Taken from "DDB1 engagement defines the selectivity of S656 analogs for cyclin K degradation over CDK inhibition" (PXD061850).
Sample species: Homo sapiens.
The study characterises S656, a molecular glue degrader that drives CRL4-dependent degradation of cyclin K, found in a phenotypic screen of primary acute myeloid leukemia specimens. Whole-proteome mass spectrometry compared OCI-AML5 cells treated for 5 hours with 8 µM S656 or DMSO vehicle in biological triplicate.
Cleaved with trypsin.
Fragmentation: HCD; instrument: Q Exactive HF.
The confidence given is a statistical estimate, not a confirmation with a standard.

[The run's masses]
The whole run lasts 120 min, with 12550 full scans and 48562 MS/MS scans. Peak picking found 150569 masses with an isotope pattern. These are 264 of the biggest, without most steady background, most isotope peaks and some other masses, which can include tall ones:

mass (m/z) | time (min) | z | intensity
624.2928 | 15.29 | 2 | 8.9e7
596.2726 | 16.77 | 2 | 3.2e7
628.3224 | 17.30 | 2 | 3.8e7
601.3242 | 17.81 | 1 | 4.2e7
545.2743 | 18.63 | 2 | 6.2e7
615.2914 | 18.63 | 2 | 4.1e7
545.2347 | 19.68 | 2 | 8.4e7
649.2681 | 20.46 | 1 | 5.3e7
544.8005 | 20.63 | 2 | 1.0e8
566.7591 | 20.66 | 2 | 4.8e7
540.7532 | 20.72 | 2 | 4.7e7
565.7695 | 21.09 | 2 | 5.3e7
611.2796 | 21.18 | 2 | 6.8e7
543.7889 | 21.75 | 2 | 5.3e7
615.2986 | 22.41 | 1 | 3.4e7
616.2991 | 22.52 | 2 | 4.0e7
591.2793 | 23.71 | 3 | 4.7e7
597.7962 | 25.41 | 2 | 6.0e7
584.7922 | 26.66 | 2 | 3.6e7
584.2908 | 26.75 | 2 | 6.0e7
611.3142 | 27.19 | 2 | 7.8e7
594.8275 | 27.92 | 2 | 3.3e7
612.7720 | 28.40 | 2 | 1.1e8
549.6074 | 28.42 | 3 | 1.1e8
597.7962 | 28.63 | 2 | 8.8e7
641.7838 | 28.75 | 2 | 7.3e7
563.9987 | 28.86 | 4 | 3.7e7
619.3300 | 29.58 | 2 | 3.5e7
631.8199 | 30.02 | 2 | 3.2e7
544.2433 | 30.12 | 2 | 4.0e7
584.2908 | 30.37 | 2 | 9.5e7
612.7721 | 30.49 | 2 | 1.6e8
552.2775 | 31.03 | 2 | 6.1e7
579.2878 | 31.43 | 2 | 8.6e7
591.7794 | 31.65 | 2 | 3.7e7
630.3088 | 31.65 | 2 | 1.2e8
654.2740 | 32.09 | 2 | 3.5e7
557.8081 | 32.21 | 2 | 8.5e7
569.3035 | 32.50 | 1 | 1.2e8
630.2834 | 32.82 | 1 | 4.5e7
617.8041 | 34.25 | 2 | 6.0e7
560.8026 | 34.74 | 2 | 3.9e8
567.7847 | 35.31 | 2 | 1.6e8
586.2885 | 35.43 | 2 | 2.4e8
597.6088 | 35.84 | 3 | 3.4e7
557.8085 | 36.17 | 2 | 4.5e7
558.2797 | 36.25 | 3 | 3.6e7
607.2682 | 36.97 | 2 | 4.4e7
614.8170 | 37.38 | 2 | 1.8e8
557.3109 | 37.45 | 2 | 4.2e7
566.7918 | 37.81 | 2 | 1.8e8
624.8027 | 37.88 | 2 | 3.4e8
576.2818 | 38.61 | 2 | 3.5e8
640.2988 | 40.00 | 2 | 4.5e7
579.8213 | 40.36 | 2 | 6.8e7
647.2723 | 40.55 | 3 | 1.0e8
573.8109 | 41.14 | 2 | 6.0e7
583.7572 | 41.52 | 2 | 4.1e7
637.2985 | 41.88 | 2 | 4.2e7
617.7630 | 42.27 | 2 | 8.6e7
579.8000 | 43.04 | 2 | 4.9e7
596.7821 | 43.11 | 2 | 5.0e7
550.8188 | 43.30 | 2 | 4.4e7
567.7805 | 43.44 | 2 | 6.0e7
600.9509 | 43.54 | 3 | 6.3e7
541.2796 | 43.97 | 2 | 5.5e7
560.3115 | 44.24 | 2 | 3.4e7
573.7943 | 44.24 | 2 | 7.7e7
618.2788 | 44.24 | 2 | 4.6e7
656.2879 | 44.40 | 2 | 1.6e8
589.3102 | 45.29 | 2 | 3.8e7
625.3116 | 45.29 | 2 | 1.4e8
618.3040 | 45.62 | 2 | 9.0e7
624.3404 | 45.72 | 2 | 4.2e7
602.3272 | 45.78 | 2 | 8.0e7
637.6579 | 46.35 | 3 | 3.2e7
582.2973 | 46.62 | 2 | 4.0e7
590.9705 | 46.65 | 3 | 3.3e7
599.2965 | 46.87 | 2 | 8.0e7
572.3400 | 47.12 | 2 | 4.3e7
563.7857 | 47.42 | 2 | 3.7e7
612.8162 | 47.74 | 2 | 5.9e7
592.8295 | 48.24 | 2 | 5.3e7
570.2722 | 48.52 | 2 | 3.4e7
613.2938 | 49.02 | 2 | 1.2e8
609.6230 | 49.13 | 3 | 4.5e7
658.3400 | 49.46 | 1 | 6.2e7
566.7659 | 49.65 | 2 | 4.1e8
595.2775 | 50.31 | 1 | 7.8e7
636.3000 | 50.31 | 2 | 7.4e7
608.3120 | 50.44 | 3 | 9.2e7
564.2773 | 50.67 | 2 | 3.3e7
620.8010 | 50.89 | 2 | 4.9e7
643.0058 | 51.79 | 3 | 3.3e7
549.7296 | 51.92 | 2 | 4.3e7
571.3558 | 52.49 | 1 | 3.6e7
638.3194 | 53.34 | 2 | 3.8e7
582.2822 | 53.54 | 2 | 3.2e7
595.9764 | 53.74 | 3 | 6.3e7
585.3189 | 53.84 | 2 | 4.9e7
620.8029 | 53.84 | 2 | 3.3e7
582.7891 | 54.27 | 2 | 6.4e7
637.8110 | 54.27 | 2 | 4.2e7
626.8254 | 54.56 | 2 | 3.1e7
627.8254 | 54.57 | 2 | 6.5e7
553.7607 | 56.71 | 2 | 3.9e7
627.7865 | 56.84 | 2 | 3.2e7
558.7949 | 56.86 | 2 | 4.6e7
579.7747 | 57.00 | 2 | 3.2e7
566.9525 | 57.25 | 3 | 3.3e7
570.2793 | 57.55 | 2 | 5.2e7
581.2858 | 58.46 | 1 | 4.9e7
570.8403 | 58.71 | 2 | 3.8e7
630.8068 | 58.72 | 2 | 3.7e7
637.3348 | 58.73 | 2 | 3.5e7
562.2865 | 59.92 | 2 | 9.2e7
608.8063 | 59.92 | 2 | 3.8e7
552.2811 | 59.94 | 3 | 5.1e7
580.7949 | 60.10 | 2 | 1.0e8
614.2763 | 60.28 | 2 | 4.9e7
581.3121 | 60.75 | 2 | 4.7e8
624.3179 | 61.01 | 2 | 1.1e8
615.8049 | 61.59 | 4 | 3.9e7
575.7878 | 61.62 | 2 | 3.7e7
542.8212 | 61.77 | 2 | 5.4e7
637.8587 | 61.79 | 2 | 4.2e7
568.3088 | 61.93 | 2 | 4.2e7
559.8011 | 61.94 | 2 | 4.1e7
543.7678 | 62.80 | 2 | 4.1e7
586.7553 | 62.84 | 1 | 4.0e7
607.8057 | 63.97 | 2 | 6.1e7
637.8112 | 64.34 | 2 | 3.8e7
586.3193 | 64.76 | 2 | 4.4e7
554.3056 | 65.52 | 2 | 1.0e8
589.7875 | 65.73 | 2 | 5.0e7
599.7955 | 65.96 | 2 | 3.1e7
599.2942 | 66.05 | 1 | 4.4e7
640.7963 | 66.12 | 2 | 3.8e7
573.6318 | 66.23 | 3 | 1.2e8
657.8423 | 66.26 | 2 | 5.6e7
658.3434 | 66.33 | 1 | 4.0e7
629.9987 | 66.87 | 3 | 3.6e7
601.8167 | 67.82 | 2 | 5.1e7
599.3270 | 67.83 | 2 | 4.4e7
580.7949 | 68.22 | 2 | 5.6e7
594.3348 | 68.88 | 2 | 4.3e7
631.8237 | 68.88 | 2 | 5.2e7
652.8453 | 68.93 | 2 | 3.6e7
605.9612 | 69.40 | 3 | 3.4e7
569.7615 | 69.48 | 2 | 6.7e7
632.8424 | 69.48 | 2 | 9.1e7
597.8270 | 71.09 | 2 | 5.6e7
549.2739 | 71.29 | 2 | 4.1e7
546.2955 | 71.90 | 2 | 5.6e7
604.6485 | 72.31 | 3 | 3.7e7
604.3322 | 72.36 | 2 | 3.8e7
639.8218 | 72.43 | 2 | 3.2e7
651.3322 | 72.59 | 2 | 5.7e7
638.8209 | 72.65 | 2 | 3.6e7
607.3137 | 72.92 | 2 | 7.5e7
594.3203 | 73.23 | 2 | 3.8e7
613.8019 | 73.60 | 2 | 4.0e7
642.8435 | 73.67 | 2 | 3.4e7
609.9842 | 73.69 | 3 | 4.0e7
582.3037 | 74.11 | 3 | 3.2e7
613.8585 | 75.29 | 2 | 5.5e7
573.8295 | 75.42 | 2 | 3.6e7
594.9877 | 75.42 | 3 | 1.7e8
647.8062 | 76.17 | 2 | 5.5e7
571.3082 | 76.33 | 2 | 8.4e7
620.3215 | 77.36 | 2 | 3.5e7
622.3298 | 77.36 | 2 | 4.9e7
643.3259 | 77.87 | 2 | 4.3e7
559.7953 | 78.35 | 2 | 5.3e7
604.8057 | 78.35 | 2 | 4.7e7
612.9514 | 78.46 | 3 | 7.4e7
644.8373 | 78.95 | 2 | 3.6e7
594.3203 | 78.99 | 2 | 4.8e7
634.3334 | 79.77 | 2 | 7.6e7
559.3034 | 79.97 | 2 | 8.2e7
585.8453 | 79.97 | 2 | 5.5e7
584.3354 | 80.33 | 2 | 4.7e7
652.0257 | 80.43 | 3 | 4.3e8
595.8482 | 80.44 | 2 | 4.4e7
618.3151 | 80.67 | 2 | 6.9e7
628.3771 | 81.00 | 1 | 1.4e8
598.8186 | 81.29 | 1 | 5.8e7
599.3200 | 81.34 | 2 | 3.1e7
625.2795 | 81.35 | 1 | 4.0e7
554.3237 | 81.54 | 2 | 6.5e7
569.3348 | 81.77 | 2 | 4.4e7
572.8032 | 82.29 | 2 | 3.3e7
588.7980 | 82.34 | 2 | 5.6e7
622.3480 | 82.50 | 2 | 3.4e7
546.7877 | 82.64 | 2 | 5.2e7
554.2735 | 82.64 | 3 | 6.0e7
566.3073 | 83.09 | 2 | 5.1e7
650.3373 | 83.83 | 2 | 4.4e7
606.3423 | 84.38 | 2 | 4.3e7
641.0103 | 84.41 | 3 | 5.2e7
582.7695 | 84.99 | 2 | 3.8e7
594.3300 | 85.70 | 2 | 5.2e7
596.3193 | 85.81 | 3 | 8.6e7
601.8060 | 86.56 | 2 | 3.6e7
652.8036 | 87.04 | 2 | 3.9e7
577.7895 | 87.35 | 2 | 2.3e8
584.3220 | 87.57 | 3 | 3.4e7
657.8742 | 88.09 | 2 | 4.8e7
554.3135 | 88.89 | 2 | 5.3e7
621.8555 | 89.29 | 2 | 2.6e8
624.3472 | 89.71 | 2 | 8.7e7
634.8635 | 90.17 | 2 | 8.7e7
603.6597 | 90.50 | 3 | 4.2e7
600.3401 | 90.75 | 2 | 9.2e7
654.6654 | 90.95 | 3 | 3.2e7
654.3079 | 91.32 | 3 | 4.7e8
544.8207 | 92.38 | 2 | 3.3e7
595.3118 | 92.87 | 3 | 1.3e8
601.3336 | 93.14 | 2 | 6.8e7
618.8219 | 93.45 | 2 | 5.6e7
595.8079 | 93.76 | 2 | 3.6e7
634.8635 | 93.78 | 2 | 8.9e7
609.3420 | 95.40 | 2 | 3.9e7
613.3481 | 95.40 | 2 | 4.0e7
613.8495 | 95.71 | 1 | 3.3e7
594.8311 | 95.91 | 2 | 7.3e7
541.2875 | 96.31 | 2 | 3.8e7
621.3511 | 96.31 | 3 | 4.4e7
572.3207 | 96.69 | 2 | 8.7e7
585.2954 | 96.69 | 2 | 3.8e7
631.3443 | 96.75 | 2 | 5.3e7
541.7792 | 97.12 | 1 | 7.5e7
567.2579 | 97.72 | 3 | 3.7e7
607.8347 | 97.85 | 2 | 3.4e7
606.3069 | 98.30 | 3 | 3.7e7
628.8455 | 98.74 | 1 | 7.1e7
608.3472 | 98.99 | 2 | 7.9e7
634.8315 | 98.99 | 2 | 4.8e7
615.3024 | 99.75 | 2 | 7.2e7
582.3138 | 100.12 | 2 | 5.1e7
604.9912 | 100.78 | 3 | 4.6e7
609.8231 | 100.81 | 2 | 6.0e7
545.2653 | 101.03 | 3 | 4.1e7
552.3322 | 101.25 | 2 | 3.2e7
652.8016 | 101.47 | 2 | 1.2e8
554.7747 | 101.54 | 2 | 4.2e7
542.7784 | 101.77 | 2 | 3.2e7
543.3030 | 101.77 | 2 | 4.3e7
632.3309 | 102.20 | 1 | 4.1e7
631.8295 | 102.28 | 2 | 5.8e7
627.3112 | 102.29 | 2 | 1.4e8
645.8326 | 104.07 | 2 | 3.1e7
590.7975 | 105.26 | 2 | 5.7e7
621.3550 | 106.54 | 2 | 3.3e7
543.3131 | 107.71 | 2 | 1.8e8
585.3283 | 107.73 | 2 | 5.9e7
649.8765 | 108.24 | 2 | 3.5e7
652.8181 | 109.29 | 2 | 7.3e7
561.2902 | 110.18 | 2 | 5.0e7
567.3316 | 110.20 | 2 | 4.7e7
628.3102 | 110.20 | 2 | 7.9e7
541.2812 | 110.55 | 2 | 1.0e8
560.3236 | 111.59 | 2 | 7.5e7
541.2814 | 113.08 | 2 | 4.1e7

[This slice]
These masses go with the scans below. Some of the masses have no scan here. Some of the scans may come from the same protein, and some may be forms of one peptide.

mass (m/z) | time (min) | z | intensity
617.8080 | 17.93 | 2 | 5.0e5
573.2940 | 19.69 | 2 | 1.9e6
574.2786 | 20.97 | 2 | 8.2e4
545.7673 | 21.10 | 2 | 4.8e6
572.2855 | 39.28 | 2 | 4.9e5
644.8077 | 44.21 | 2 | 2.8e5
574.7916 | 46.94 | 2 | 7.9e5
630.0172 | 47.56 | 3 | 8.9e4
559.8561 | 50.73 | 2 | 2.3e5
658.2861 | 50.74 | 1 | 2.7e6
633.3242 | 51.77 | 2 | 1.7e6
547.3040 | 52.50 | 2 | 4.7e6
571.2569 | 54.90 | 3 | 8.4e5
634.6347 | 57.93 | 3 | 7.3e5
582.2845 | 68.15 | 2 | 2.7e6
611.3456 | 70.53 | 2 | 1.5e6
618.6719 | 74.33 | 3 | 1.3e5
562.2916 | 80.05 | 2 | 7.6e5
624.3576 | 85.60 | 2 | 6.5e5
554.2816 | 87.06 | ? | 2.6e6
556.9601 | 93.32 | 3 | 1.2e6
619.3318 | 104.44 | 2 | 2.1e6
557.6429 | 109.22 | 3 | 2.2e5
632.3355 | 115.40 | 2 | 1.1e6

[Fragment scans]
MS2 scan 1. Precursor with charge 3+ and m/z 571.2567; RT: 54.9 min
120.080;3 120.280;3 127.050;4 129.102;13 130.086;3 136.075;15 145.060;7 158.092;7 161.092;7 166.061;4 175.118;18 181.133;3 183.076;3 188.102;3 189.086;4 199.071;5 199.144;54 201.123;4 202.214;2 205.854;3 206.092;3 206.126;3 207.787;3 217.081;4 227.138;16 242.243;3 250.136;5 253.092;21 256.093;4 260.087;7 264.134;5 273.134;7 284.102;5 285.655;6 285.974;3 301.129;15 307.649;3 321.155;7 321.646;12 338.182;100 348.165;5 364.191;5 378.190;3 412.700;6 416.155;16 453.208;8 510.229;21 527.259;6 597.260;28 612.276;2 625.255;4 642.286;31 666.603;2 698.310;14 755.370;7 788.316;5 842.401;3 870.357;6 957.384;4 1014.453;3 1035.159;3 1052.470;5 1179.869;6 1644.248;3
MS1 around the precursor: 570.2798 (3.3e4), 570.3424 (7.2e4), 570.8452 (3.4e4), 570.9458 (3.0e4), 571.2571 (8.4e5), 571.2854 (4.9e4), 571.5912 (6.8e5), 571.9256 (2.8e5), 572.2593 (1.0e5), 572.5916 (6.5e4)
Peaks accounted for:
- 175.118: y1
- 338.182: y2
- 453.208: y3
- 510.229: y4
- 597.260: y5
- 698.310: y6
- 870.357: y8
- 957.384: y9
- 227.138: b2
- 527.259: b4
- 264.134: b4²⁺
- 642.286: b5
- 321.646: b5²⁺
- 755.370: b6
- 378.190: b6²⁺
- 842.401: b7
- 1014.453: b9
- 158.092: y1-NH3
- 321.155: y2-NH3
- 1052.470: y10-H2O
- 412.700: b7-H2O²⁺
- 199.144: a2
- 127.050: internal SG-H2O
- 145.060: internal SG
- 161.092: internal TS-CO
- 189.086: internal TS
- 199.071: internal DT-H2O
- 201.123: internal IS
- 217.081: internal DT
- 253.092: internal HD
- 260.087: internal SGD
- 273.134: internal YH-CO
- 301.129: internal YH
- 416.155: internal YHD
- 136.075: Imm-Y
Plausible peptides:
- (+26)-SLYHDISGDTSGDYR [85%]
- another sequence or form [15%]
Protein: Annexin A11 (ANXA11, P50995)

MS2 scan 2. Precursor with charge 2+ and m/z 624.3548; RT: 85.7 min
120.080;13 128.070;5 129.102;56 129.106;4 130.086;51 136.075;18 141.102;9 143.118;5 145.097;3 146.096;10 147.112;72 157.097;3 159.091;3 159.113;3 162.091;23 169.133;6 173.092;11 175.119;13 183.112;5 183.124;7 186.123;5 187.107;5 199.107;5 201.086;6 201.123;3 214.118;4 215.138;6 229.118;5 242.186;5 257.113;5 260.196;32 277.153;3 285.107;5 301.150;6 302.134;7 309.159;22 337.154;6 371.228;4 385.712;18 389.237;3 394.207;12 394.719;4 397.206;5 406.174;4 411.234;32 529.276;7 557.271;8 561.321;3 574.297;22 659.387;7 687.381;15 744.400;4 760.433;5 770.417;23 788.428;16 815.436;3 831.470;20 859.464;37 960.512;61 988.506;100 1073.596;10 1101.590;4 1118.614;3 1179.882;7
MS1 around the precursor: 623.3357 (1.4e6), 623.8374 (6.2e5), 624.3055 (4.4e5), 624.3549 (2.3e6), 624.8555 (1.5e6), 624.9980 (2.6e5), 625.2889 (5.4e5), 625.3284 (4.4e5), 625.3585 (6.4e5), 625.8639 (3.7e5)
Peaks accounted for:
- 147.112: y1
- 260.196: y2
- 389.237: y3
- 561.321: y5
- 183.124: b1
- 411.234: b3
- 574.297: b4
- 687.381: b5
- 788.428: b6
- 394.719: b6²⁺
- 859.464: b7
- 988.506: b8
- 1101.590: b9
- 129.102: y1-H2O
- 130.086: y1-NH3
- 242.186: y2-H2O
- 371.228: y3-H2O
- 394.207: b3-NH3
- 557.271: b4-NH3
- 770.417: b6-H2O
- 385.712: b6-H2O²⁺
- 659.387: a5
- 760.433: a6
- 831.470: a7
- 960.512: a8
- 1073.596: a9
- 145.097: internal TA-CO
- 173.092: internal TA
- 201.086: internal AE
- 201.123: internal LD-CO
- 215.138: internal IT
- 229.118: internal LD
- 277.153: internal YI
- 302.134: internal TAE
- 136.075: Imm-Y
Plausible peptides:
- (+26)-RLDYITAEIK [85%]
- another sequence or form [15%]
Protein: Prefoldin subunit 6 (PFDN6, O15212)

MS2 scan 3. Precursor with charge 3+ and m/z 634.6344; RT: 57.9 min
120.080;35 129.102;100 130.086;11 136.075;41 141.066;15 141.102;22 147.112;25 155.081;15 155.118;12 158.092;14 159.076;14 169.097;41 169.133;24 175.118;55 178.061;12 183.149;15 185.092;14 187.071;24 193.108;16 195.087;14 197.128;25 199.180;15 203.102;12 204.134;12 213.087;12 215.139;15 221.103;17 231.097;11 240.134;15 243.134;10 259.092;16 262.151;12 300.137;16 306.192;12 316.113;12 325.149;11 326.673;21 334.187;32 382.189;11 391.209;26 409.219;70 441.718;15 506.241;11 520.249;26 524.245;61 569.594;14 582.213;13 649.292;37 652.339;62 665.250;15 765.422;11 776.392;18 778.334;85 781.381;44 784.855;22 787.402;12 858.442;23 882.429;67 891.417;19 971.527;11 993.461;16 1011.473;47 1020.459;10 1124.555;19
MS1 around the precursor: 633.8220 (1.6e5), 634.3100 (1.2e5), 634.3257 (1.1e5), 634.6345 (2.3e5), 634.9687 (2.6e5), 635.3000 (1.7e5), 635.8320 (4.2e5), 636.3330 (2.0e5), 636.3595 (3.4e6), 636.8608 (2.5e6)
Peaks accounted for:
- 175.118: y1
- 262.151: y2
- 409.219: y3
- 524.245: y4
- 652.339: y5
- 326.673: y5²⁺
- 781.381: y6
- 882.429: y7
- 441.718: y7²⁺
- 1011.473: y8
- 506.241: y8²⁺
- 1124.555: y9
- 784.855: y13²⁺
- 197.128: b2
- 334.187: b3
- 391.209: b4
- 520.249: b5
- 649.292: b6
- 325.149: b6²⁺
- 778.334: b7
- 891.417: b8
- 1020.459: b9
- 158.092: y1-NH3
- 382.189: y6-H2O²⁺
- 993.461: y8-H2O
- 169.133: a2
- 306.192: a3
- 159.076: internal GE-CO
- 187.071: internal GE
- 195.087: internal GH
- 203.102: internal ET-CO
- 213.087: internal ET-H2O
- 215.139: internal EL-CO
- 231.097: internal ET
- 243.134: internal EL
- 259.092: internal EE
- 316.113: internal GEE
- 120.080: Imm-F
Plausible peptides:
- (+26)-LGHGEEELETEKDFSR [90%]
Protein: RNA helicase aquarius (AQR, O60306)

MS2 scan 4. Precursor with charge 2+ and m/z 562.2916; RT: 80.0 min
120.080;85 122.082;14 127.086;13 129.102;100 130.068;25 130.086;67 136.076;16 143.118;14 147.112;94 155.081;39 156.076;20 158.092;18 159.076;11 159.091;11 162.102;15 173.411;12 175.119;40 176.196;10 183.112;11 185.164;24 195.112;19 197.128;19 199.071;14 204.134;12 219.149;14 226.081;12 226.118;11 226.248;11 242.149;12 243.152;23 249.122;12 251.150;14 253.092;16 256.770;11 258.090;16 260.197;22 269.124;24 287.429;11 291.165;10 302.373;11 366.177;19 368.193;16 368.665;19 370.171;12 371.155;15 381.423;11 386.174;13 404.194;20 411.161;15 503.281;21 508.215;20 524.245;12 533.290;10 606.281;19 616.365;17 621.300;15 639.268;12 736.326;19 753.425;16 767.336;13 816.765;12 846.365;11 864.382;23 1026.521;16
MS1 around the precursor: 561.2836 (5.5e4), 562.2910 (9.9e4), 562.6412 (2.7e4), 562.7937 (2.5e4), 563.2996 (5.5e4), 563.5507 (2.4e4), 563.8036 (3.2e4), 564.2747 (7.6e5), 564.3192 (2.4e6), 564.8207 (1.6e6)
Peaks accounted for:
- 147.112: y1
- 260.197: y2
- 503.281: y4
- 616.365: y5
- 753.425: y6
- 1026.521: y9
- 155.081: b2
- 371.155: b4
- 508.215: b5
- 621.300: b6
- 736.326: b7
- 368.665: b7²⁺
- 864.382: b8
- 129.102: y1-H2O
- 130.086: y1-NH3
- 846.365: b8-H2O
- 127.086: a2
- 366.177: internal DHI
- 411.161: internal GTDH
Plausible peptides:
- PGTDHIDQLK [99%]
Protein: Mitogen-activated protein kinase 14 (MAPK14, Q16539)

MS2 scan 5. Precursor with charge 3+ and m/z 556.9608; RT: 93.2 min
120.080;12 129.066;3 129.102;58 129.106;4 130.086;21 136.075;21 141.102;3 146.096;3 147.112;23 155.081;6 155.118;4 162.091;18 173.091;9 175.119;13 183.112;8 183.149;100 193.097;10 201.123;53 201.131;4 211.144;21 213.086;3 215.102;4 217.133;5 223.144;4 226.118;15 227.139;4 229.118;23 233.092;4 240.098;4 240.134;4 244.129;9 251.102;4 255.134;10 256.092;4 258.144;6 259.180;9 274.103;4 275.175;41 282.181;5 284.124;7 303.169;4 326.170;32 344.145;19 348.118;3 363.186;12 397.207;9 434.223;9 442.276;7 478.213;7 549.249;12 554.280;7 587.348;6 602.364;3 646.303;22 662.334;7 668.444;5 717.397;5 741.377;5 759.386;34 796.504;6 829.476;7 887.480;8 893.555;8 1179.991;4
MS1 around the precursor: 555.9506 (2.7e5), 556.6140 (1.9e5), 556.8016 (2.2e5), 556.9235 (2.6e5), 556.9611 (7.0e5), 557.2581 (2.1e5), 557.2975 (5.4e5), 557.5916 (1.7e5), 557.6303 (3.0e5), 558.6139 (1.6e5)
Peaks accounted for:
- 147.112: y1
- 363.186: y3
- 478.213: y4
- 549.249: y5
- 662.334: y6
- 759.386: y7
- 887.480: y8
- 211.144: b2
- 326.170: b3
- 554.280: b5
- 129.102: y1-H2O
- 130.086: y1-NH3
- 258.144: y2-H2O
- 173.091: y3-H2O²⁺
- 741.377: y7-H2O
- 183.149: a2
- 256.092: internal ADS-H2O
- 274.103: internal ADS
- 282.181: internal PLA
- 344.145: internal DID
- 397.207: internal PLAD
Plausible peptides:
- (+26)-ALDIDLDKPLADSEK [85%]
- another sequence or form [15%]
Protein: AP-3 complex subunit delta-1 (AP3D1, O14617)

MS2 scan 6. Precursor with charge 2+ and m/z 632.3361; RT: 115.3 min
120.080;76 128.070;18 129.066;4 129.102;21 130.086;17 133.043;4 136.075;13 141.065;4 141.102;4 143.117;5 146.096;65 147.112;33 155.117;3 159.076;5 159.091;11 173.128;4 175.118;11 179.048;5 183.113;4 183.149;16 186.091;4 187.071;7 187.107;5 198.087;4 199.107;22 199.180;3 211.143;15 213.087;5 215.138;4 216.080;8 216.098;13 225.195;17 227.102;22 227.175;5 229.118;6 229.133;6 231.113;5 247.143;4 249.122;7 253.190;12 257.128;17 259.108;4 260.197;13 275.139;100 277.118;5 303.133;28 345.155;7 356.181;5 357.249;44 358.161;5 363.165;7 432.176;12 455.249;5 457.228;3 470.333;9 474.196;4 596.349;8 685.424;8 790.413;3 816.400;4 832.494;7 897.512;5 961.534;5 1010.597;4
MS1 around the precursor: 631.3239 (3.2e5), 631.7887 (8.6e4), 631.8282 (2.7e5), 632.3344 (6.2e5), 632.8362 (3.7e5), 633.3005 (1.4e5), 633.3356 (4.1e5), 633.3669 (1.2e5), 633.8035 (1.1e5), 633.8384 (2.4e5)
Peaks accounted for:
- 147.112: y1
- 260.197: y2
- 357.249: y3
- 470.333: y4
- 685.424: y6
- 832.494: y7
- 961.534: y8
- 303.133: b2
- 432.176: b3
- 129.102: y1-H2O
- 130.086: y1-NH3
- 128.070: a1
- 275.139: a2
- 183.149: internal LP-CO
- 198.087: internal SQ-H2O
- 211.143: internal LP
- 216.098: internal SQ
- 249.122: internal FE-CO
- 259.108: internal FE-H2O
- 277.118: internal FE
- 345.155: internal FSQ-H2O
- 363.165: internal FSQ
- 120.080: Imm-F
Plausible peptides:
- (+26)-EFEFSQLPLK [90%]
Protein: Signal recognition particle receptor subunit beta (SRPRB, Q9Y5M8)

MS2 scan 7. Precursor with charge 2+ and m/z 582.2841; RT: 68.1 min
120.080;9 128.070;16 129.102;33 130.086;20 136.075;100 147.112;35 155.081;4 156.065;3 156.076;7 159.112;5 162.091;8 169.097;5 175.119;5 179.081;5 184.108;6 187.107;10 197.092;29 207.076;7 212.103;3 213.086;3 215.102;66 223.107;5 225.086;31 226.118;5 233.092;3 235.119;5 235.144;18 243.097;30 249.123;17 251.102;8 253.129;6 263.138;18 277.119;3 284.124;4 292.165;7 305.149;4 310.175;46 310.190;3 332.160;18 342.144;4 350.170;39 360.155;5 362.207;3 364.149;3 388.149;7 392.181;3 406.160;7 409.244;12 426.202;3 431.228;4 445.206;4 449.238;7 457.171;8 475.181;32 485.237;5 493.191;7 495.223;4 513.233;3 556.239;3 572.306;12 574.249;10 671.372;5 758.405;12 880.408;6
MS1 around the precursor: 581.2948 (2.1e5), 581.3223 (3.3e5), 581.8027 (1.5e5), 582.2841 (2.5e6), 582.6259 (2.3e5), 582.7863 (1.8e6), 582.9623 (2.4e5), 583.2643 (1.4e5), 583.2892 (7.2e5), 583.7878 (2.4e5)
Peaks accounted for:
- 147.112: y1
- 310.175: y2
- 409.244: y3
- 572.306: y4
- 671.372: y5
- 758.405: y6
- 156.065: b1
- 243.097: b2
- 406.160: b3
- 493.191: b4
- 129.102: y1-H2O
- 130.086: y1-NH3
- 292.165: y2-H2O
- 225.086: b2-H2O
- 388.149: b3-H2O
- 475.181: b4-H2O
- 574.249: b5-H2O
- 128.070: a1
- 215.102: a2
- 159.112: internal SV-CO
- 169.097: internal SV-H2O
- 187.107: internal SV
- 223.107: internal SY-CO
- 233.092: internal SY-H2O
- 235.144: internal VY-CO
- 251.102: internal SY
- 263.138: internal VY
- 332.160: internal YSV-H2O
- 350.170: internal YSV
- 362.207: internal VYV
- 426.202: internal YVY
- 449.238: internal SVYV
- 513.233: internal YSVY
- 136.075: Imm-Y
Plausible peptides:
- (+26)-ESYSVYVYK [90%]
Protein: Histone H2B type 1-D (H2BC5, P58876) (or a close relative)

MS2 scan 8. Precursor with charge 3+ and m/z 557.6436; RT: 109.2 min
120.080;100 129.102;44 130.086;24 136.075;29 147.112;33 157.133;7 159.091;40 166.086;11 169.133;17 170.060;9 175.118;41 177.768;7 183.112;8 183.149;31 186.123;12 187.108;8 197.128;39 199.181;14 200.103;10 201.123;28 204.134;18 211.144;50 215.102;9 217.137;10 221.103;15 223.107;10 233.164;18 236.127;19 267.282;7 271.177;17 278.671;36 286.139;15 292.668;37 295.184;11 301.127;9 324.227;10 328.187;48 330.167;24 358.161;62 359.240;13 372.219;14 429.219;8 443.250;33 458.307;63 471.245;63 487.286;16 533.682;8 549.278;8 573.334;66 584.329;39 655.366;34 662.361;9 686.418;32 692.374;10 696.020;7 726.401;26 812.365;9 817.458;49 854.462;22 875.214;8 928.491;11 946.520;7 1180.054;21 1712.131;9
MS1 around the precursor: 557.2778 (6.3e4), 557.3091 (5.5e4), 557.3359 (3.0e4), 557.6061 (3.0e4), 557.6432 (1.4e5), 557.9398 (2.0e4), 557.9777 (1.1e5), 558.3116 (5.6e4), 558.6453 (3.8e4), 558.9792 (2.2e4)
Peaks accounted for:
- 175.118: y1
- 359.240: y3
- 458.307: y4
- 573.334: y5
- 686.418: y6
- 817.458: y7
- 221.103: b2
- 358.161: b3
- 471.245: b4
- 236.127: b4²⁺
- 584.329: b5
- 292.668: b5²⁺
- 655.366: b6
- 328.187: b6²⁺
- 726.401: b7
- 854.462: b8
- 271.177: y2-NH3
- 928.491: y8-NH3
- 330.167: a3
- 443.250: a4
- 187.108: internal DV-CO
- 200.103: internal AQ
- 215.102: internal DV
- 286.139: internal DVA
Plausible peptides:
- (+26)-HGHLIAAQMLDVAIR [85%]
- another sequence or form [15%]
Protein: AP-3 complex subunit delta-1 (AP3D1, O14617)

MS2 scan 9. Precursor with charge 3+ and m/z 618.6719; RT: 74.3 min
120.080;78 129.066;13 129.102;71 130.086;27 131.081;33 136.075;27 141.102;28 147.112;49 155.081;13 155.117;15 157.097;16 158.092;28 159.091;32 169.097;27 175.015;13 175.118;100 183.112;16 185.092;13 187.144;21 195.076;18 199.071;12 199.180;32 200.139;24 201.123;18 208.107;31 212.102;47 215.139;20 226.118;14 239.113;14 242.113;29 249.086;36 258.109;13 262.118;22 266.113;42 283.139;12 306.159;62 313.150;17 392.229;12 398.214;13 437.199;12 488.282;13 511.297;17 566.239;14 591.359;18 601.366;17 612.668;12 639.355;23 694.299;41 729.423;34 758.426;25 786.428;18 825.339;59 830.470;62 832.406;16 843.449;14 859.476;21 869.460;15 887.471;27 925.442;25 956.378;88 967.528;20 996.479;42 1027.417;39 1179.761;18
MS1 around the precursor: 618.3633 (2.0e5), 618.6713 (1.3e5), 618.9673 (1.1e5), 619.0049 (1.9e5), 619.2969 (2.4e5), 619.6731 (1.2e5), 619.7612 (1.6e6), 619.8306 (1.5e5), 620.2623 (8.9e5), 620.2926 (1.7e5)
Peaks accounted for:
- 175.118: y1
- 488.282: y4
- 601.366: y5
- 729.423: y6
- 830.470: y7
- 967.528: y8
- 398.214: b3
- 511.297: b4
- 639.355: b5
- 786.428: b6
- 887.471: b7
- 158.092: y1-NH3
- 869.460: b7-H2O
- 758.426: a6
- 859.476: a7
- 612.668: prec-H2O³⁺
- 120.080: Imm-F
Plausible peptides:
- (+26)-RNTIQFTHTQIEAIR [55%]
- another sequence or form [45%]
Protein: RNA helicase aquarius (AQR, O60306), if the peptide is right

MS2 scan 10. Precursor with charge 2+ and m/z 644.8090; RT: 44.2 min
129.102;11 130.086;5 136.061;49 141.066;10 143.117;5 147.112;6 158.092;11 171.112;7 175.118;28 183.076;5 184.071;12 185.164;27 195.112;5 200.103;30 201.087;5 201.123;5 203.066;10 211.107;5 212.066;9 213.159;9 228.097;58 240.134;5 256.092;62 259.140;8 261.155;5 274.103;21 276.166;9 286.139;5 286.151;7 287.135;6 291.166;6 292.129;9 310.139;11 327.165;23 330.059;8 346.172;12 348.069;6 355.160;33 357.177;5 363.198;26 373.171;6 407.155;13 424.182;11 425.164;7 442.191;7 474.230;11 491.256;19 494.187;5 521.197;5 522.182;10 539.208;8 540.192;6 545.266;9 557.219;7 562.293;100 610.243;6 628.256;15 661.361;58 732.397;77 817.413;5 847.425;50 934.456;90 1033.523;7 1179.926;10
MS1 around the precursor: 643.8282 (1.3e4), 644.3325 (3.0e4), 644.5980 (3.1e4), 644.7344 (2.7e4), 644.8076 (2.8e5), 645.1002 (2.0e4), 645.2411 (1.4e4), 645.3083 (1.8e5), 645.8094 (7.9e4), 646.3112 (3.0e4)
Peaks accounted for: none made
Plausible peptides: unassigned

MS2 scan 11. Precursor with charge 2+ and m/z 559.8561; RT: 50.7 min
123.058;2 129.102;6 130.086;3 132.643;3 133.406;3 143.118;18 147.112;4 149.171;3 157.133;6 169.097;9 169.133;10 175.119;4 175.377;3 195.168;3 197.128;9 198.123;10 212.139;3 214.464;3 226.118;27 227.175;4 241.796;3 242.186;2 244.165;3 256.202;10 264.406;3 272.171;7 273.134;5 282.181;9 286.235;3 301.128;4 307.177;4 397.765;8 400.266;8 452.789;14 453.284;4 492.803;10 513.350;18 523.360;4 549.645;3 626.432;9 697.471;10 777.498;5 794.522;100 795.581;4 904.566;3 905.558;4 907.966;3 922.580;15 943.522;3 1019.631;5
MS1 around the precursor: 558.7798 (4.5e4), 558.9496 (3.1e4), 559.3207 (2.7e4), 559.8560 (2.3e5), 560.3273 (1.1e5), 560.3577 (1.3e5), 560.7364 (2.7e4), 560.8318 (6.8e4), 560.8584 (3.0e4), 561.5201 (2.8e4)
Peaks accounted for:
- 175.119: y1
- 272.171: y2
- 400.266: y3
- 513.350: y4
- 626.432: y5
- 697.471: y6
- 794.522: y7
- 397.765: y7²⁺
- 922.580: y8
- 1019.631: y9
- 197.128: b2
- 777.498: y7-NH3
- 905.558: y8-NH3
- 453.284: y8-NH3²⁺
- 307.177: b3-H2O
- 169.133: a2
- 169.097: internal PA
- 198.123: internal PQ-CO
- 226.118: internal PQ
- 227.175: internal IL
- 242.186: internal LK
- 282.181: internal PAI
- 523.360: internal PAILK
Plausible peptides:
- VPQPAILKPR [99%]
Protein: DNA-directed RNA polymerase II subunit RPB1 (POLR2A, P24928)

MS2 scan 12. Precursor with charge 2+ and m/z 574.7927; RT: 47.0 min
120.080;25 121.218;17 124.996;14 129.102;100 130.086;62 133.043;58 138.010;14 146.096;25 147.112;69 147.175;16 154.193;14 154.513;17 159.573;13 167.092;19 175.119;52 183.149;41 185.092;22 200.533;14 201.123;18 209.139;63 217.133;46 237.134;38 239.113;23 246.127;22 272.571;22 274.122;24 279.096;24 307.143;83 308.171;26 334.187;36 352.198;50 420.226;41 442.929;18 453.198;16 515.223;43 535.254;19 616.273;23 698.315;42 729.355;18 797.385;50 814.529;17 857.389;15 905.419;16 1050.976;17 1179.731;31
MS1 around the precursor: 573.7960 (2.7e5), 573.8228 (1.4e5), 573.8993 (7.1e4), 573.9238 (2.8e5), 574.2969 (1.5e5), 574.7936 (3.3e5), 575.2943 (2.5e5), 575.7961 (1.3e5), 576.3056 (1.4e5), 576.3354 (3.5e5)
Peaks accounted for:
- 147.112: y1
- 307.143: y2
- 420.226: y3
- 535.254: y4
- 698.315: y5
- 797.385: y6
- 352.198: b3
- 729.355: b6
- 129.102: y1-H2O
- 130.086: y1-NH3
- 334.187: b3-H2O
- 217.133: b4-H2O²⁺
- 515.223: internal HVYD
- 133.043: Imm-C(cam)
Plausible peptides:
- LTHVYDLC(cam)K [99%]
Protein: DNA-directed RNA polymerase II subunit RPB1 (POLR2A, P24928)

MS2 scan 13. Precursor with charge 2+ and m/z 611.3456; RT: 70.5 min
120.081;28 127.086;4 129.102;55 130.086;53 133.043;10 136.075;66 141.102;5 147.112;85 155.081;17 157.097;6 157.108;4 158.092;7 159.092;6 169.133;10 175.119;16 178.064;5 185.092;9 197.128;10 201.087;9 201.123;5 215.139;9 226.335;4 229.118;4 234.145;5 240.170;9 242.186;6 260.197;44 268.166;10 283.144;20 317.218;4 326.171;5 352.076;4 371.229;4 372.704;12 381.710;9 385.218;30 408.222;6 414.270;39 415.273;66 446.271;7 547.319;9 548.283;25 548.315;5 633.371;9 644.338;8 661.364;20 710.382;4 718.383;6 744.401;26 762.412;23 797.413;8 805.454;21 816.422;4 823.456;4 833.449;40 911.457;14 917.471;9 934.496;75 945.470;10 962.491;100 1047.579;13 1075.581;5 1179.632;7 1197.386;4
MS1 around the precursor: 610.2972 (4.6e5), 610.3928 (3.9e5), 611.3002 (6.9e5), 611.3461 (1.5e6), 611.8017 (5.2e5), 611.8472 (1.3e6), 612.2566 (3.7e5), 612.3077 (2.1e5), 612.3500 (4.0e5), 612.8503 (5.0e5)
Compared with scan 2, the neutral mass is about 26.02 Da lighter. The peaks in common include scan 2's y1 and y2. Shifted by that mass, divided by the ion's charge: that scan's b3 to 385.218, b4 to 548.283, b5 to 661.364, b6 to 762.412, b6²⁺ to 381.710.
Peaks accounted for:
- 147.112: y1
- 260.197: y2
- 385.218: b3
- 548.283: b4
- 661.364: b5
- 762.412: b6
- 381.710: b6²⁺
- 833.449: b7
- 962.491: b8
- 1075.581: b9
- 129.102: y1-H2O
- 130.086: y1-NH3
- 242.186: y2-H2O
- 371.229: y3-H2O
- 644.338: b5-NH3
- 744.401: b6-H2O
- 372.704: b6-H2O²⁺
- 816.422: b7-NH3
- 408.222: b7-H2O²⁺
- 945.470: b8-NH3
- 633.371: a5
- 805.454: a7
- 934.496: a8
- 1047.579: a9
- 197.128: internal IT-H2O
- 201.087: internal AE
- 201.123: internal LD-CO
- 215.139: internal IT
- 229.118: internal LD
- 136.075: Imm-Y
Plausible peptides:
- RLDYITAEIK [99%]
Protein: Prefoldin subunit 6 (PFDN6, O15212)

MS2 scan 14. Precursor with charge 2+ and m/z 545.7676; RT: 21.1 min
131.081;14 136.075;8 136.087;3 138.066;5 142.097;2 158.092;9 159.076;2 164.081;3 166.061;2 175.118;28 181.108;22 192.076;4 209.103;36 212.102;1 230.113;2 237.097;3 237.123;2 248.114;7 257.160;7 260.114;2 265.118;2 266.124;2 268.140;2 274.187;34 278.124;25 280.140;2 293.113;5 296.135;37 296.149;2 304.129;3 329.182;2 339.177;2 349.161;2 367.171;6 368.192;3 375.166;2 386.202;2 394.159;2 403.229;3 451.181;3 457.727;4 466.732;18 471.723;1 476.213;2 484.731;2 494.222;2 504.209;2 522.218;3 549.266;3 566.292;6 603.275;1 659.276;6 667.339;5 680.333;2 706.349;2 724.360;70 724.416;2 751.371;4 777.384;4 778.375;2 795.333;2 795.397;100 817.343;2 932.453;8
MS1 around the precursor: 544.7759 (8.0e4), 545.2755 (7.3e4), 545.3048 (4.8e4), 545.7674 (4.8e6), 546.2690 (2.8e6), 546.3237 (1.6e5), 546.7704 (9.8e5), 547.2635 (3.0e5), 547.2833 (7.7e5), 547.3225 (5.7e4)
Peaks accounted for:
- 175.118: y1
- 274.187: y2
- 403.229: y3
- 566.292: y4
- 667.339: y5
- 724.360: y6
- 795.397: y7
- 932.453: y8
- 466.732: y8²⁺
- 159.076: b2
- 296.135: b3
- 367.171: b4
- 817.343: b8
- 158.092: y1-NH3
- 257.160: y2-NH3
- 386.202: y3-NH3
- 549.266: y4-NH3
- 706.349: y6-H2O
- 777.384: y7-H2O
- 778.375: y7-NH3
- 457.727: y8-H2O²⁺
- 278.124: b3-H2O
- 349.161: b4-H2O
- 131.081: a2
- 268.140: a3
- 339.177: a4
- 181.108: internal AH-CO
- 209.103: internal AH
- 212.102: internal AGT-H2O
- 230.113: internal AGT
- 237.123: internal TY-CO
- 265.118: internal TY
- 266.124: internal HAG
- 280.140: internal AHA
- 293.113: internal YE
- 394.159: internal TYE
- 451.181: internal GTYE
- 136.075: Imm-Y
Plausible peptides:
- SAHAGTYEVR [99%]
Protein: Translocon-associated protein subunit delta (SSR4, P51571)

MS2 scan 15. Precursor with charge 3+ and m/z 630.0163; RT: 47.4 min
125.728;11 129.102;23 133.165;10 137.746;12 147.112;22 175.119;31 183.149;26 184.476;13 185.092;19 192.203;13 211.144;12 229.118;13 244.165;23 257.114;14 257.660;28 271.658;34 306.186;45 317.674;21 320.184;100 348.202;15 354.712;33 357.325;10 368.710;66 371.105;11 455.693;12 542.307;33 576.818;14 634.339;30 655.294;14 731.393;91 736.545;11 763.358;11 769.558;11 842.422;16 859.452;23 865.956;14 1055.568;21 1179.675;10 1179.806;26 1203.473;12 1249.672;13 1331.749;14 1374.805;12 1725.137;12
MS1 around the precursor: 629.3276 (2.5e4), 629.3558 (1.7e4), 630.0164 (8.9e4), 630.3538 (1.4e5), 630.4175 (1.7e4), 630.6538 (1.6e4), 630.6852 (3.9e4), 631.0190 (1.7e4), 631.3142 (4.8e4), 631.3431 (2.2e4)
Peaks accounted for:
- 175.119: y1
- 634.339: y5
- 317.674: y5²⁺
- 731.393: y6
- 859.452: y7
- 1055.568: y9
- 576.818: y10²⁺
- 1249.672: y11
- 211.144: b2
- 348.202: b3
- 542.307: b5
- 271.658: b5²⁺
- 320.184: b6²⁺
- 368.710: b7²⁺
- 842.422: y7-NH3
- 183.149: a2
Plausible peptides:
- PLHPPPPPPVQPPQHPR [99%]
Protein: Apoptotic chromatin condensation inducer in the nucleus (ACIN1, Q9UKV3)

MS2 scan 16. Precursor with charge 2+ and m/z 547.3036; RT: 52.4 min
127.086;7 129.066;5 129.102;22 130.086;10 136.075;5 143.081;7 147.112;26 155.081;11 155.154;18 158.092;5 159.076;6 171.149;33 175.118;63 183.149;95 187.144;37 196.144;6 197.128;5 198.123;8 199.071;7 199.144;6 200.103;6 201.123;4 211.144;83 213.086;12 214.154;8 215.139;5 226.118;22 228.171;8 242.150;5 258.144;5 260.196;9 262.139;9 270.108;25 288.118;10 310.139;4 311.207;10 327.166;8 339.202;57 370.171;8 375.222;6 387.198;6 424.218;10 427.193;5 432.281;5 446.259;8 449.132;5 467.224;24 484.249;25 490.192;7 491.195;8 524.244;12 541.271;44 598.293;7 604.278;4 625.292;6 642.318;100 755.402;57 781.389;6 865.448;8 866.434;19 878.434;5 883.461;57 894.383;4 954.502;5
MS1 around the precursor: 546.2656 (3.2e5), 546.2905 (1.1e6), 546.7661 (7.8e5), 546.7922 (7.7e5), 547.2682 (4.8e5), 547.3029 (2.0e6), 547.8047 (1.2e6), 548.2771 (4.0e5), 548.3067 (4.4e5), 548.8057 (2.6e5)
Peaks accounted for:
- 175.118: y1
- 387.198: y3
- 484.249: y4
- 541.271: y5
- 642.318: y6
- 755.402: y7
- 883.461: y8
- 954.502: y9
- 211.144: b2
- 339.202: b3
- 158.092: y1-NH3
- 370.171: y3-NH3
- 467.224: y4-NH3
- 524.244: y5-NH3
- 625.292: y6-NH3
- 865.448: y8-H2O
- 866.434: y8-NH3
- 183.149: a2
- 311.207: a3
- 127.086: internal GP-CO
- 155.081: internal GP
- 159.076: internal TG
- 187.144: internal IT-CO
- 197.128: internal IT-H2O
- 200.103: internal AQ
- 213.086: internal PD
- 214.154: internal QI-CO
- 215.139: internal IT
- 242.150: internal QI
- 310.139: internal PPD
Plausible peptides:
- (+26)-IAQITGPPDR [90%]
Protein: Far upstream element-binding protein 1 (FUBP1, Q96AE4)

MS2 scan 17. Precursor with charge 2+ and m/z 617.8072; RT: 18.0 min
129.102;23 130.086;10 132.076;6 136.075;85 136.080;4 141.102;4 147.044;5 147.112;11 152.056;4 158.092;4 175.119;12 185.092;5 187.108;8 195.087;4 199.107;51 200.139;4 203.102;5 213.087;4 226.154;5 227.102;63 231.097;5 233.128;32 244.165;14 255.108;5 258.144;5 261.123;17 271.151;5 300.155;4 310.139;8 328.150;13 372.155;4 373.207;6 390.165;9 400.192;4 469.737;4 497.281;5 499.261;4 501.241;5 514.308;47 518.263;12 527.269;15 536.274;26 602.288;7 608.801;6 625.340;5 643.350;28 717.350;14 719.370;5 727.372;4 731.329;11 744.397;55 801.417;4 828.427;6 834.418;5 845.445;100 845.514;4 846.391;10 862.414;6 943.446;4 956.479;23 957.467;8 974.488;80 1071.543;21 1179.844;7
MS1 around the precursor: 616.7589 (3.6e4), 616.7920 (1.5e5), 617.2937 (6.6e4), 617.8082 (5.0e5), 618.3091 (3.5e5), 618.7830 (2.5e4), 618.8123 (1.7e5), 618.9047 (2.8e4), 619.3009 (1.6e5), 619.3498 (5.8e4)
Peaks accounted for:
- 147.112: y1
- 244.165: y2
- 514.308: y5
- 643.350: y6
- 744.397: y7
- 845.445: y8
- 974.488: y9
- 1071.543: y10
- 536.274: y10²⁺
- 261.123: b2
- 390.165: b3
- 129.102: y1-H2O
- 130.086: y1-NH3
- 226.154: y2-H2O
- 497.281: y5-NH3
- 625.340: y6-H2O
- 727.372: y7-NH3
- 828.427: y8-NH3
- 956.479: y9-H2O
- 957.467: y9-NH3
- 527.269: y10-H2O²⁺
- 372.155: b3-H2O
- 233.128: a2
- 608.801: prec-H2O²⁺
- 185.092: internal TT-H2O
- 199.107: internal PE-CO
- 203.102: internal TT
- 213.087: internal ET-H2O
- 227.102: internal PE
- 231.097: internal ET
- 271.151: internal GGR
- 310.139: internal PET-H2O
- 328.150: internal PET
- 400.192: internal EGGR
- 136.075: Imm-Y
Plausible peptides:
- YPETTEGGRPK [99%]
Protein: DNA-directed RNA polymerase II subunit RPB1 (POLR2A, P24928)

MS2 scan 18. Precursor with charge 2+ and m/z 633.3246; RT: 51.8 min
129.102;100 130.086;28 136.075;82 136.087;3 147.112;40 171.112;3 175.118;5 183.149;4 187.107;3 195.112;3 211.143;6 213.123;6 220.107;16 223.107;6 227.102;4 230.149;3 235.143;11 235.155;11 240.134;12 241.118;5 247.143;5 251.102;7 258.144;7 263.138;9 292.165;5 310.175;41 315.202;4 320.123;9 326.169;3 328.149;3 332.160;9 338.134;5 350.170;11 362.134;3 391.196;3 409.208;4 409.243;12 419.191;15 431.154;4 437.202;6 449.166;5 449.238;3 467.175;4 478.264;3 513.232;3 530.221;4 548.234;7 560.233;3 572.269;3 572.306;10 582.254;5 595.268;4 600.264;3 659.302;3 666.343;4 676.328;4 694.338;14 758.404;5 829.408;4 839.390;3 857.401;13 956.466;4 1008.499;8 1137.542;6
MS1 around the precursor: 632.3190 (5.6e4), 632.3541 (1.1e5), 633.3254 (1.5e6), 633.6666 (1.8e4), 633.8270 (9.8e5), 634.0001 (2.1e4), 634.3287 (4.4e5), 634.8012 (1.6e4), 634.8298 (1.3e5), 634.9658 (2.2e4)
Relative to scan 7, the neutral mass is about 102.08 Da heavier. Recurring here: scan 7's y1, y2, y3, y4 and y6. Moved by the same mass: that scan's b1 to 258.144 (b2 here), b4 to 595.268 (b5 here).
Peaks accounted for:
- 147.112: y1
- 310.175: y2
- 409.243: y3
- 572.306: y4
- 758.404: y6
- 1008.499: y8
- 1137.542: y9
- 258.144: b2
- 595.268: b5
- 694.338: b6
- 857.401: b7
- 956.466: b8
- 129.102: y1-H2O
- 130.086: y1-NH3
- 292.165: y2-H2O
- 240.134: b2-H2O
- 241.118: b2-NH3
- 328.149: b3-NH3
- 676.328: b6-H2O
- 839.390: b7-H2O
- 230.149: a2
- 666.343: a6
- 829.408: a7
- 187.107: internal SV
- 223.107: internal SY-CO
- 235.143: internal VY-CO
- 251.102: internal SY
- 263.138: internal VY
- 320.123: internal SYS-H2O
- 332.160: internal YSV-H2O
- 338.134: internal SYS
- 350.170: internal YSV
- 437.202: internal SYSV
- 449.238: internal SVYV
- 467.175: internal ESYS
- 513.232: internal YSVY
- 136.075: Imm-Y
Plausible peptides:
- KESYSVYVYK [99%]
Protein: Histone H2B type 1-D (H2BC5, P58876) (or a close relative)

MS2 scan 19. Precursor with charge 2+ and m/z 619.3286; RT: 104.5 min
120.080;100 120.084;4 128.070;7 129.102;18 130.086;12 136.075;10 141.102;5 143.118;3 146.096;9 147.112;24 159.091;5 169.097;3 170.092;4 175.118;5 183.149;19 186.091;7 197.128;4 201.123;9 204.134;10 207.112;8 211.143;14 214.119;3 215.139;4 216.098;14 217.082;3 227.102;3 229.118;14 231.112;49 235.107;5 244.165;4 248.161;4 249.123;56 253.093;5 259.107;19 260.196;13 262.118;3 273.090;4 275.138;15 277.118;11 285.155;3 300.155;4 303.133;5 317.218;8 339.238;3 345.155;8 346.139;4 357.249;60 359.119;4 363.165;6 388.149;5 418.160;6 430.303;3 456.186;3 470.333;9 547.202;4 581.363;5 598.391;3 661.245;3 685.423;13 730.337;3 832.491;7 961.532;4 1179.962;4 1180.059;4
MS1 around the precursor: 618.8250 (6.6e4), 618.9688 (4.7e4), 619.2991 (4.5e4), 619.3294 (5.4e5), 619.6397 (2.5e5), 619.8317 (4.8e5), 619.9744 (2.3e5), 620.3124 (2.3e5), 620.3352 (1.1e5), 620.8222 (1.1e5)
Compared with scan 6, the neutral mass is about 26.01 Da lighter. Shared peaks include that scan's y1, y2, y3, y4, y6, y7 and y8. Shifted by that mass: that scan's b2 to 277.118.
Peaks accounted for:
- 147.112: y1
- 260.196: y2
- 357.249: y3
- 470.333: y4
- 598.391: y5
- 685.423: y6
- 832.491: y7
- 961.532: y8
- 277.118: b2
- 129.102: y1-H2O
- 130.086: y1-NH3
- 339.238: y3-H2O
- 581.363: y5-NH3
- 259.107: b2-H2O
- 388.149: b3-H2O
- 249.123: a2
- 183.149: internal LP-CO
- 207.112: internal FS-CO
- 211.143: internal LP
- 216.098: internal SQ
- 235.107: internal FS
- 345.155: internal FSQ-H2O
- 363.165: internal FSQ
- 120.080: Imm-F
Plausible peptides:
- EFEFSQLPLK [99%]
Protein: Signal recognition particle receptor subunit beta (SRPRB, Q9Y5M8)

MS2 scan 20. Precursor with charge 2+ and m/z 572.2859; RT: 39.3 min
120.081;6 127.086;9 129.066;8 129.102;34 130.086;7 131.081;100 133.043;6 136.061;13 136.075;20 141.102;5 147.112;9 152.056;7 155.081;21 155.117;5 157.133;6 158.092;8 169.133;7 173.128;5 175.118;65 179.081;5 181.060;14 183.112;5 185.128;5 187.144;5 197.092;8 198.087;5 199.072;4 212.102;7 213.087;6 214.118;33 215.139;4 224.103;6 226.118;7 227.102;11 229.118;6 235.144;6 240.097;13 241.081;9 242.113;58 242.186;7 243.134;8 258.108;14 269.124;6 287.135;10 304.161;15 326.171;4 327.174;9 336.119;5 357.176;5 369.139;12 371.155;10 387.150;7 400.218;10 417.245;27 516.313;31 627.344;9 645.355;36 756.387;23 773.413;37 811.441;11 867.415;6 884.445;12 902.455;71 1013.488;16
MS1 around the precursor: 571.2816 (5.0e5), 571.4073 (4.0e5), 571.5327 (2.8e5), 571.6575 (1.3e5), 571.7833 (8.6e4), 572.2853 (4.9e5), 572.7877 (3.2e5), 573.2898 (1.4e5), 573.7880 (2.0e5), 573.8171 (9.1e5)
Peaks accounted for:
- 175.118: y1
- 304.161: y2
- 417.245: y3
- 516.313: y4
- 645.355: y5
- 773.413: y6
- 902.455: y7
- 242.113: b2
- 371.155: b3
- 158.092: y1-NH3
- 287.135: y2-NH3
- 400.218: y3-NH3
- 627.344: y5-H2O
- 756.387: y6-NH3
- 884.445: y7-H2O
- 1013.488: y8-NH3
- 224.103: b2-H2O
- 214.118: a2
- 215.139: internal LE-CO
- 229.118: internal EV
- 240.097: internal QE-H2O
- 243.134: internal LE
- 258.108: internal QE
- 357.176: internal QEV
- 369.139: internal EQE-H2O
- 387.150: internal EQE
Plausible peptides:
- (+26)-SQEQEVLER [90%]
Protein: Apoptotic chromatin condensation inducer in the nucleus (ACIN1, Q9UKV3)

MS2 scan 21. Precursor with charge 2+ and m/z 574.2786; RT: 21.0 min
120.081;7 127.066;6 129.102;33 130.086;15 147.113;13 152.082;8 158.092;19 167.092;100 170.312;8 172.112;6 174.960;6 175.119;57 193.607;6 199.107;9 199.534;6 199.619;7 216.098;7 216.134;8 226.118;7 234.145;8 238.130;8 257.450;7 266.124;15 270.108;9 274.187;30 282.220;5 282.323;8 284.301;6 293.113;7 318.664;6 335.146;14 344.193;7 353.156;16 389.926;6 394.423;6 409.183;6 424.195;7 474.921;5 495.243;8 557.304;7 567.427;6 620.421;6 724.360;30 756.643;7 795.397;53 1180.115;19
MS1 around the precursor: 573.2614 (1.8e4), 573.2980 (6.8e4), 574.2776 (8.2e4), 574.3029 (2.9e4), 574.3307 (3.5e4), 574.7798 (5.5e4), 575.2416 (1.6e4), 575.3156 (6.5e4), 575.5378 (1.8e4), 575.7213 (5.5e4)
Relative to scan 14, the neutral mass is about 57.02 Da heavier. The peaks in common include scan 14's y1, y2, y6 and y7. Shifted by that mass, divided by the ion's charge: scan 14's b3 to 353.156, b4 to 424.195, y8²⁺ to 495.243.
Peaks accounted for:
- 175.119: y1
- 274.187: y2
- 724.360: y6
- 795.397: y7
- 495.243: y8²⁺
- 353.156: b3
- 424.195: b4
- 158.092: y1-NH3
- 335.146: b3-H2O
Plausible peptides:
- SAH(cam)AGTYEVR [60%]
- (cam)-SAHAGTYEVR [15%]
- another sequence or form [25%]
Protein: Translocon-associated protein subunit delta (SSR4, P51571), if the peptide is right

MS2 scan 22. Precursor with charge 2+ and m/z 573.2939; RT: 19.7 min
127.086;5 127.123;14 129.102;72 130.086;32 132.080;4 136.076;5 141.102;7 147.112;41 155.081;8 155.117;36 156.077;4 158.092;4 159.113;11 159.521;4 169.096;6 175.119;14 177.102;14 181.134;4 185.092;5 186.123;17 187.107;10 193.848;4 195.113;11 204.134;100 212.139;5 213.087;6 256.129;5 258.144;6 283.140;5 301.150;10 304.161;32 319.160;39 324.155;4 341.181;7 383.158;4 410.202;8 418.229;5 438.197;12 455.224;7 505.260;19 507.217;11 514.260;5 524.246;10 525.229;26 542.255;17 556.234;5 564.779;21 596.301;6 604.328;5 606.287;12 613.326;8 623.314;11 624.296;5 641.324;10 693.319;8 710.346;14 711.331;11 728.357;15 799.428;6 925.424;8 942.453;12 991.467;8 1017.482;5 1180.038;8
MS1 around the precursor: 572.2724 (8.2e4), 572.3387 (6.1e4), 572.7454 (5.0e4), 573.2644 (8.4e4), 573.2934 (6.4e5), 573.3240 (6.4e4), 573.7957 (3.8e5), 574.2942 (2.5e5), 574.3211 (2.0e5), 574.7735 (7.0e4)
Peaks accounted for:
- 147.112: y1
- 204.134: y2
- 319.160: y3
- 418.229: y4
- 505.260: y5
- 604.328: y6
- 991.467: y10
- 155.117: b1
- 212.139: b2
- 341.181: b3
- 455.224: b4
- 542.255: b5
- 641.324: b6
- 728.357: b7
- 942.453: b9
- 129.102: y1-H2O
- 130.086: y1-NH3
- 186.123: y2-H2O
- 187.107: y2-NH3
- 301.150: y3-H2O
- 195.113: b2-NH3
- 324.155: b3-NH3
- 438.197: b4-NH3
- 524.246: b5-H2O
- 525.229: b5-NH3
- 623.314: b6-H2O
- 624.296: b6-NH3
- 710.346: b7-H2O
- 711.331: b7-NH3
- 925.424: b9-NH3
- 127.123: a1
- 514.260: a5
- 613.326: a6
- 564.779: prec-NH3²⁺
Plausible peptides:
- (+26)-KGENSVSVDGK [90%]
Protein: AP-3 complex subunit delta-1 (AP3D1, O14617)

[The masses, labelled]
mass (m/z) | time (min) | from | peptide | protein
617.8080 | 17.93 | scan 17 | YPETTEGGRPK | POLR2A
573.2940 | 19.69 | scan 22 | (+26)-KGENSVSVDGK | AP3D1
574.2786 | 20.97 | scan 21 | SAH(cam)AGTYEVR (uncertain) | SSR4, if the peptide is right
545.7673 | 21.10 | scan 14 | SAHAGTYEVR | SSR4
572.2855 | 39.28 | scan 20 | (+26)-SQEQEVLER | ACIN1
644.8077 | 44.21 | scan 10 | unassigned | -
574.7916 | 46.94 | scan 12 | LTHVYDLC(cam)K | POLR2A
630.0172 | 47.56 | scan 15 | PLHPPPPPPVQPPQHPR | ACIN1
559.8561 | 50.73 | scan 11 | VPQPAILKPR | POLR2A
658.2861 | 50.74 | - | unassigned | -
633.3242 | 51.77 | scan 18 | KESYSVYVYK | H2BC5 (or a close relative)
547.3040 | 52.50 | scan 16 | (+26)-IAQITGPPDR | FUBP1
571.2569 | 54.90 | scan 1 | (+26)-SLYHDISGDTSGDYR | ANXA11
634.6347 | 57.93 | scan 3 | (+26)-LGHGEEELETEKDFSR | AQR
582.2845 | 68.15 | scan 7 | (+26)-ESYSVYVYK | H2BC5 (or a close relative)
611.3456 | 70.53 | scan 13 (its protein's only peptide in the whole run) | RLDYITAEIK | PFDN6 (rests on one peptide)
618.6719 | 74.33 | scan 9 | (+26)-RNTIQFTHTQIEAIR (uncertain) | AQR, if the peptide is right
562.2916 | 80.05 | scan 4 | PGTDHIDQLK | MAPK14
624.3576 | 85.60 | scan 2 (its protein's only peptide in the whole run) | (+26)-RLDYITAEIK | PFDN6 (rests on one peptide)
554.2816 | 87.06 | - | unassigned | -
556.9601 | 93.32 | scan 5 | (+26)-ALDIDLDKPLADSEK | AP3D1
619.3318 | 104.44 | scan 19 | EFEFSQLPLK | SRPRB
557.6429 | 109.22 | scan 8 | (+26)-HGHLIAAQMLDVAIR | AP3D1
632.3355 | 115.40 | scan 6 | (+26)-EFEFSQLPLK | SRPRB

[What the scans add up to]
- Scans 5, 8 and 22: 3 peptides of AP-3 complex subunit delta-1 (AP3D1, O14617). These scans cover residues 433-447, 801-815 and 1122-1132 of its 1153 residues.
- Scans 7 and 18: 2 peptides of Histone H2B type 1-D (H2BC5, P58876). These scans cover residues 35-44 of its 126 residues. Each could also come from a close relative.
- Scans 11, 12 and 17: 3 peptides of DNA-directed RNA polymerase II subunit RPB1 (POLR2A, P24928). These scans cover residues 43-53, 141-149 and 574-583 of its 1970 residues.
- Scans 15 and 20: 2 peptides of Apoptotic chromatin condensation inducer in the nucleus (ACIN1, Q9UKV3). These scans cover residues 328-336 and 1116-1132 of its 1341 residues.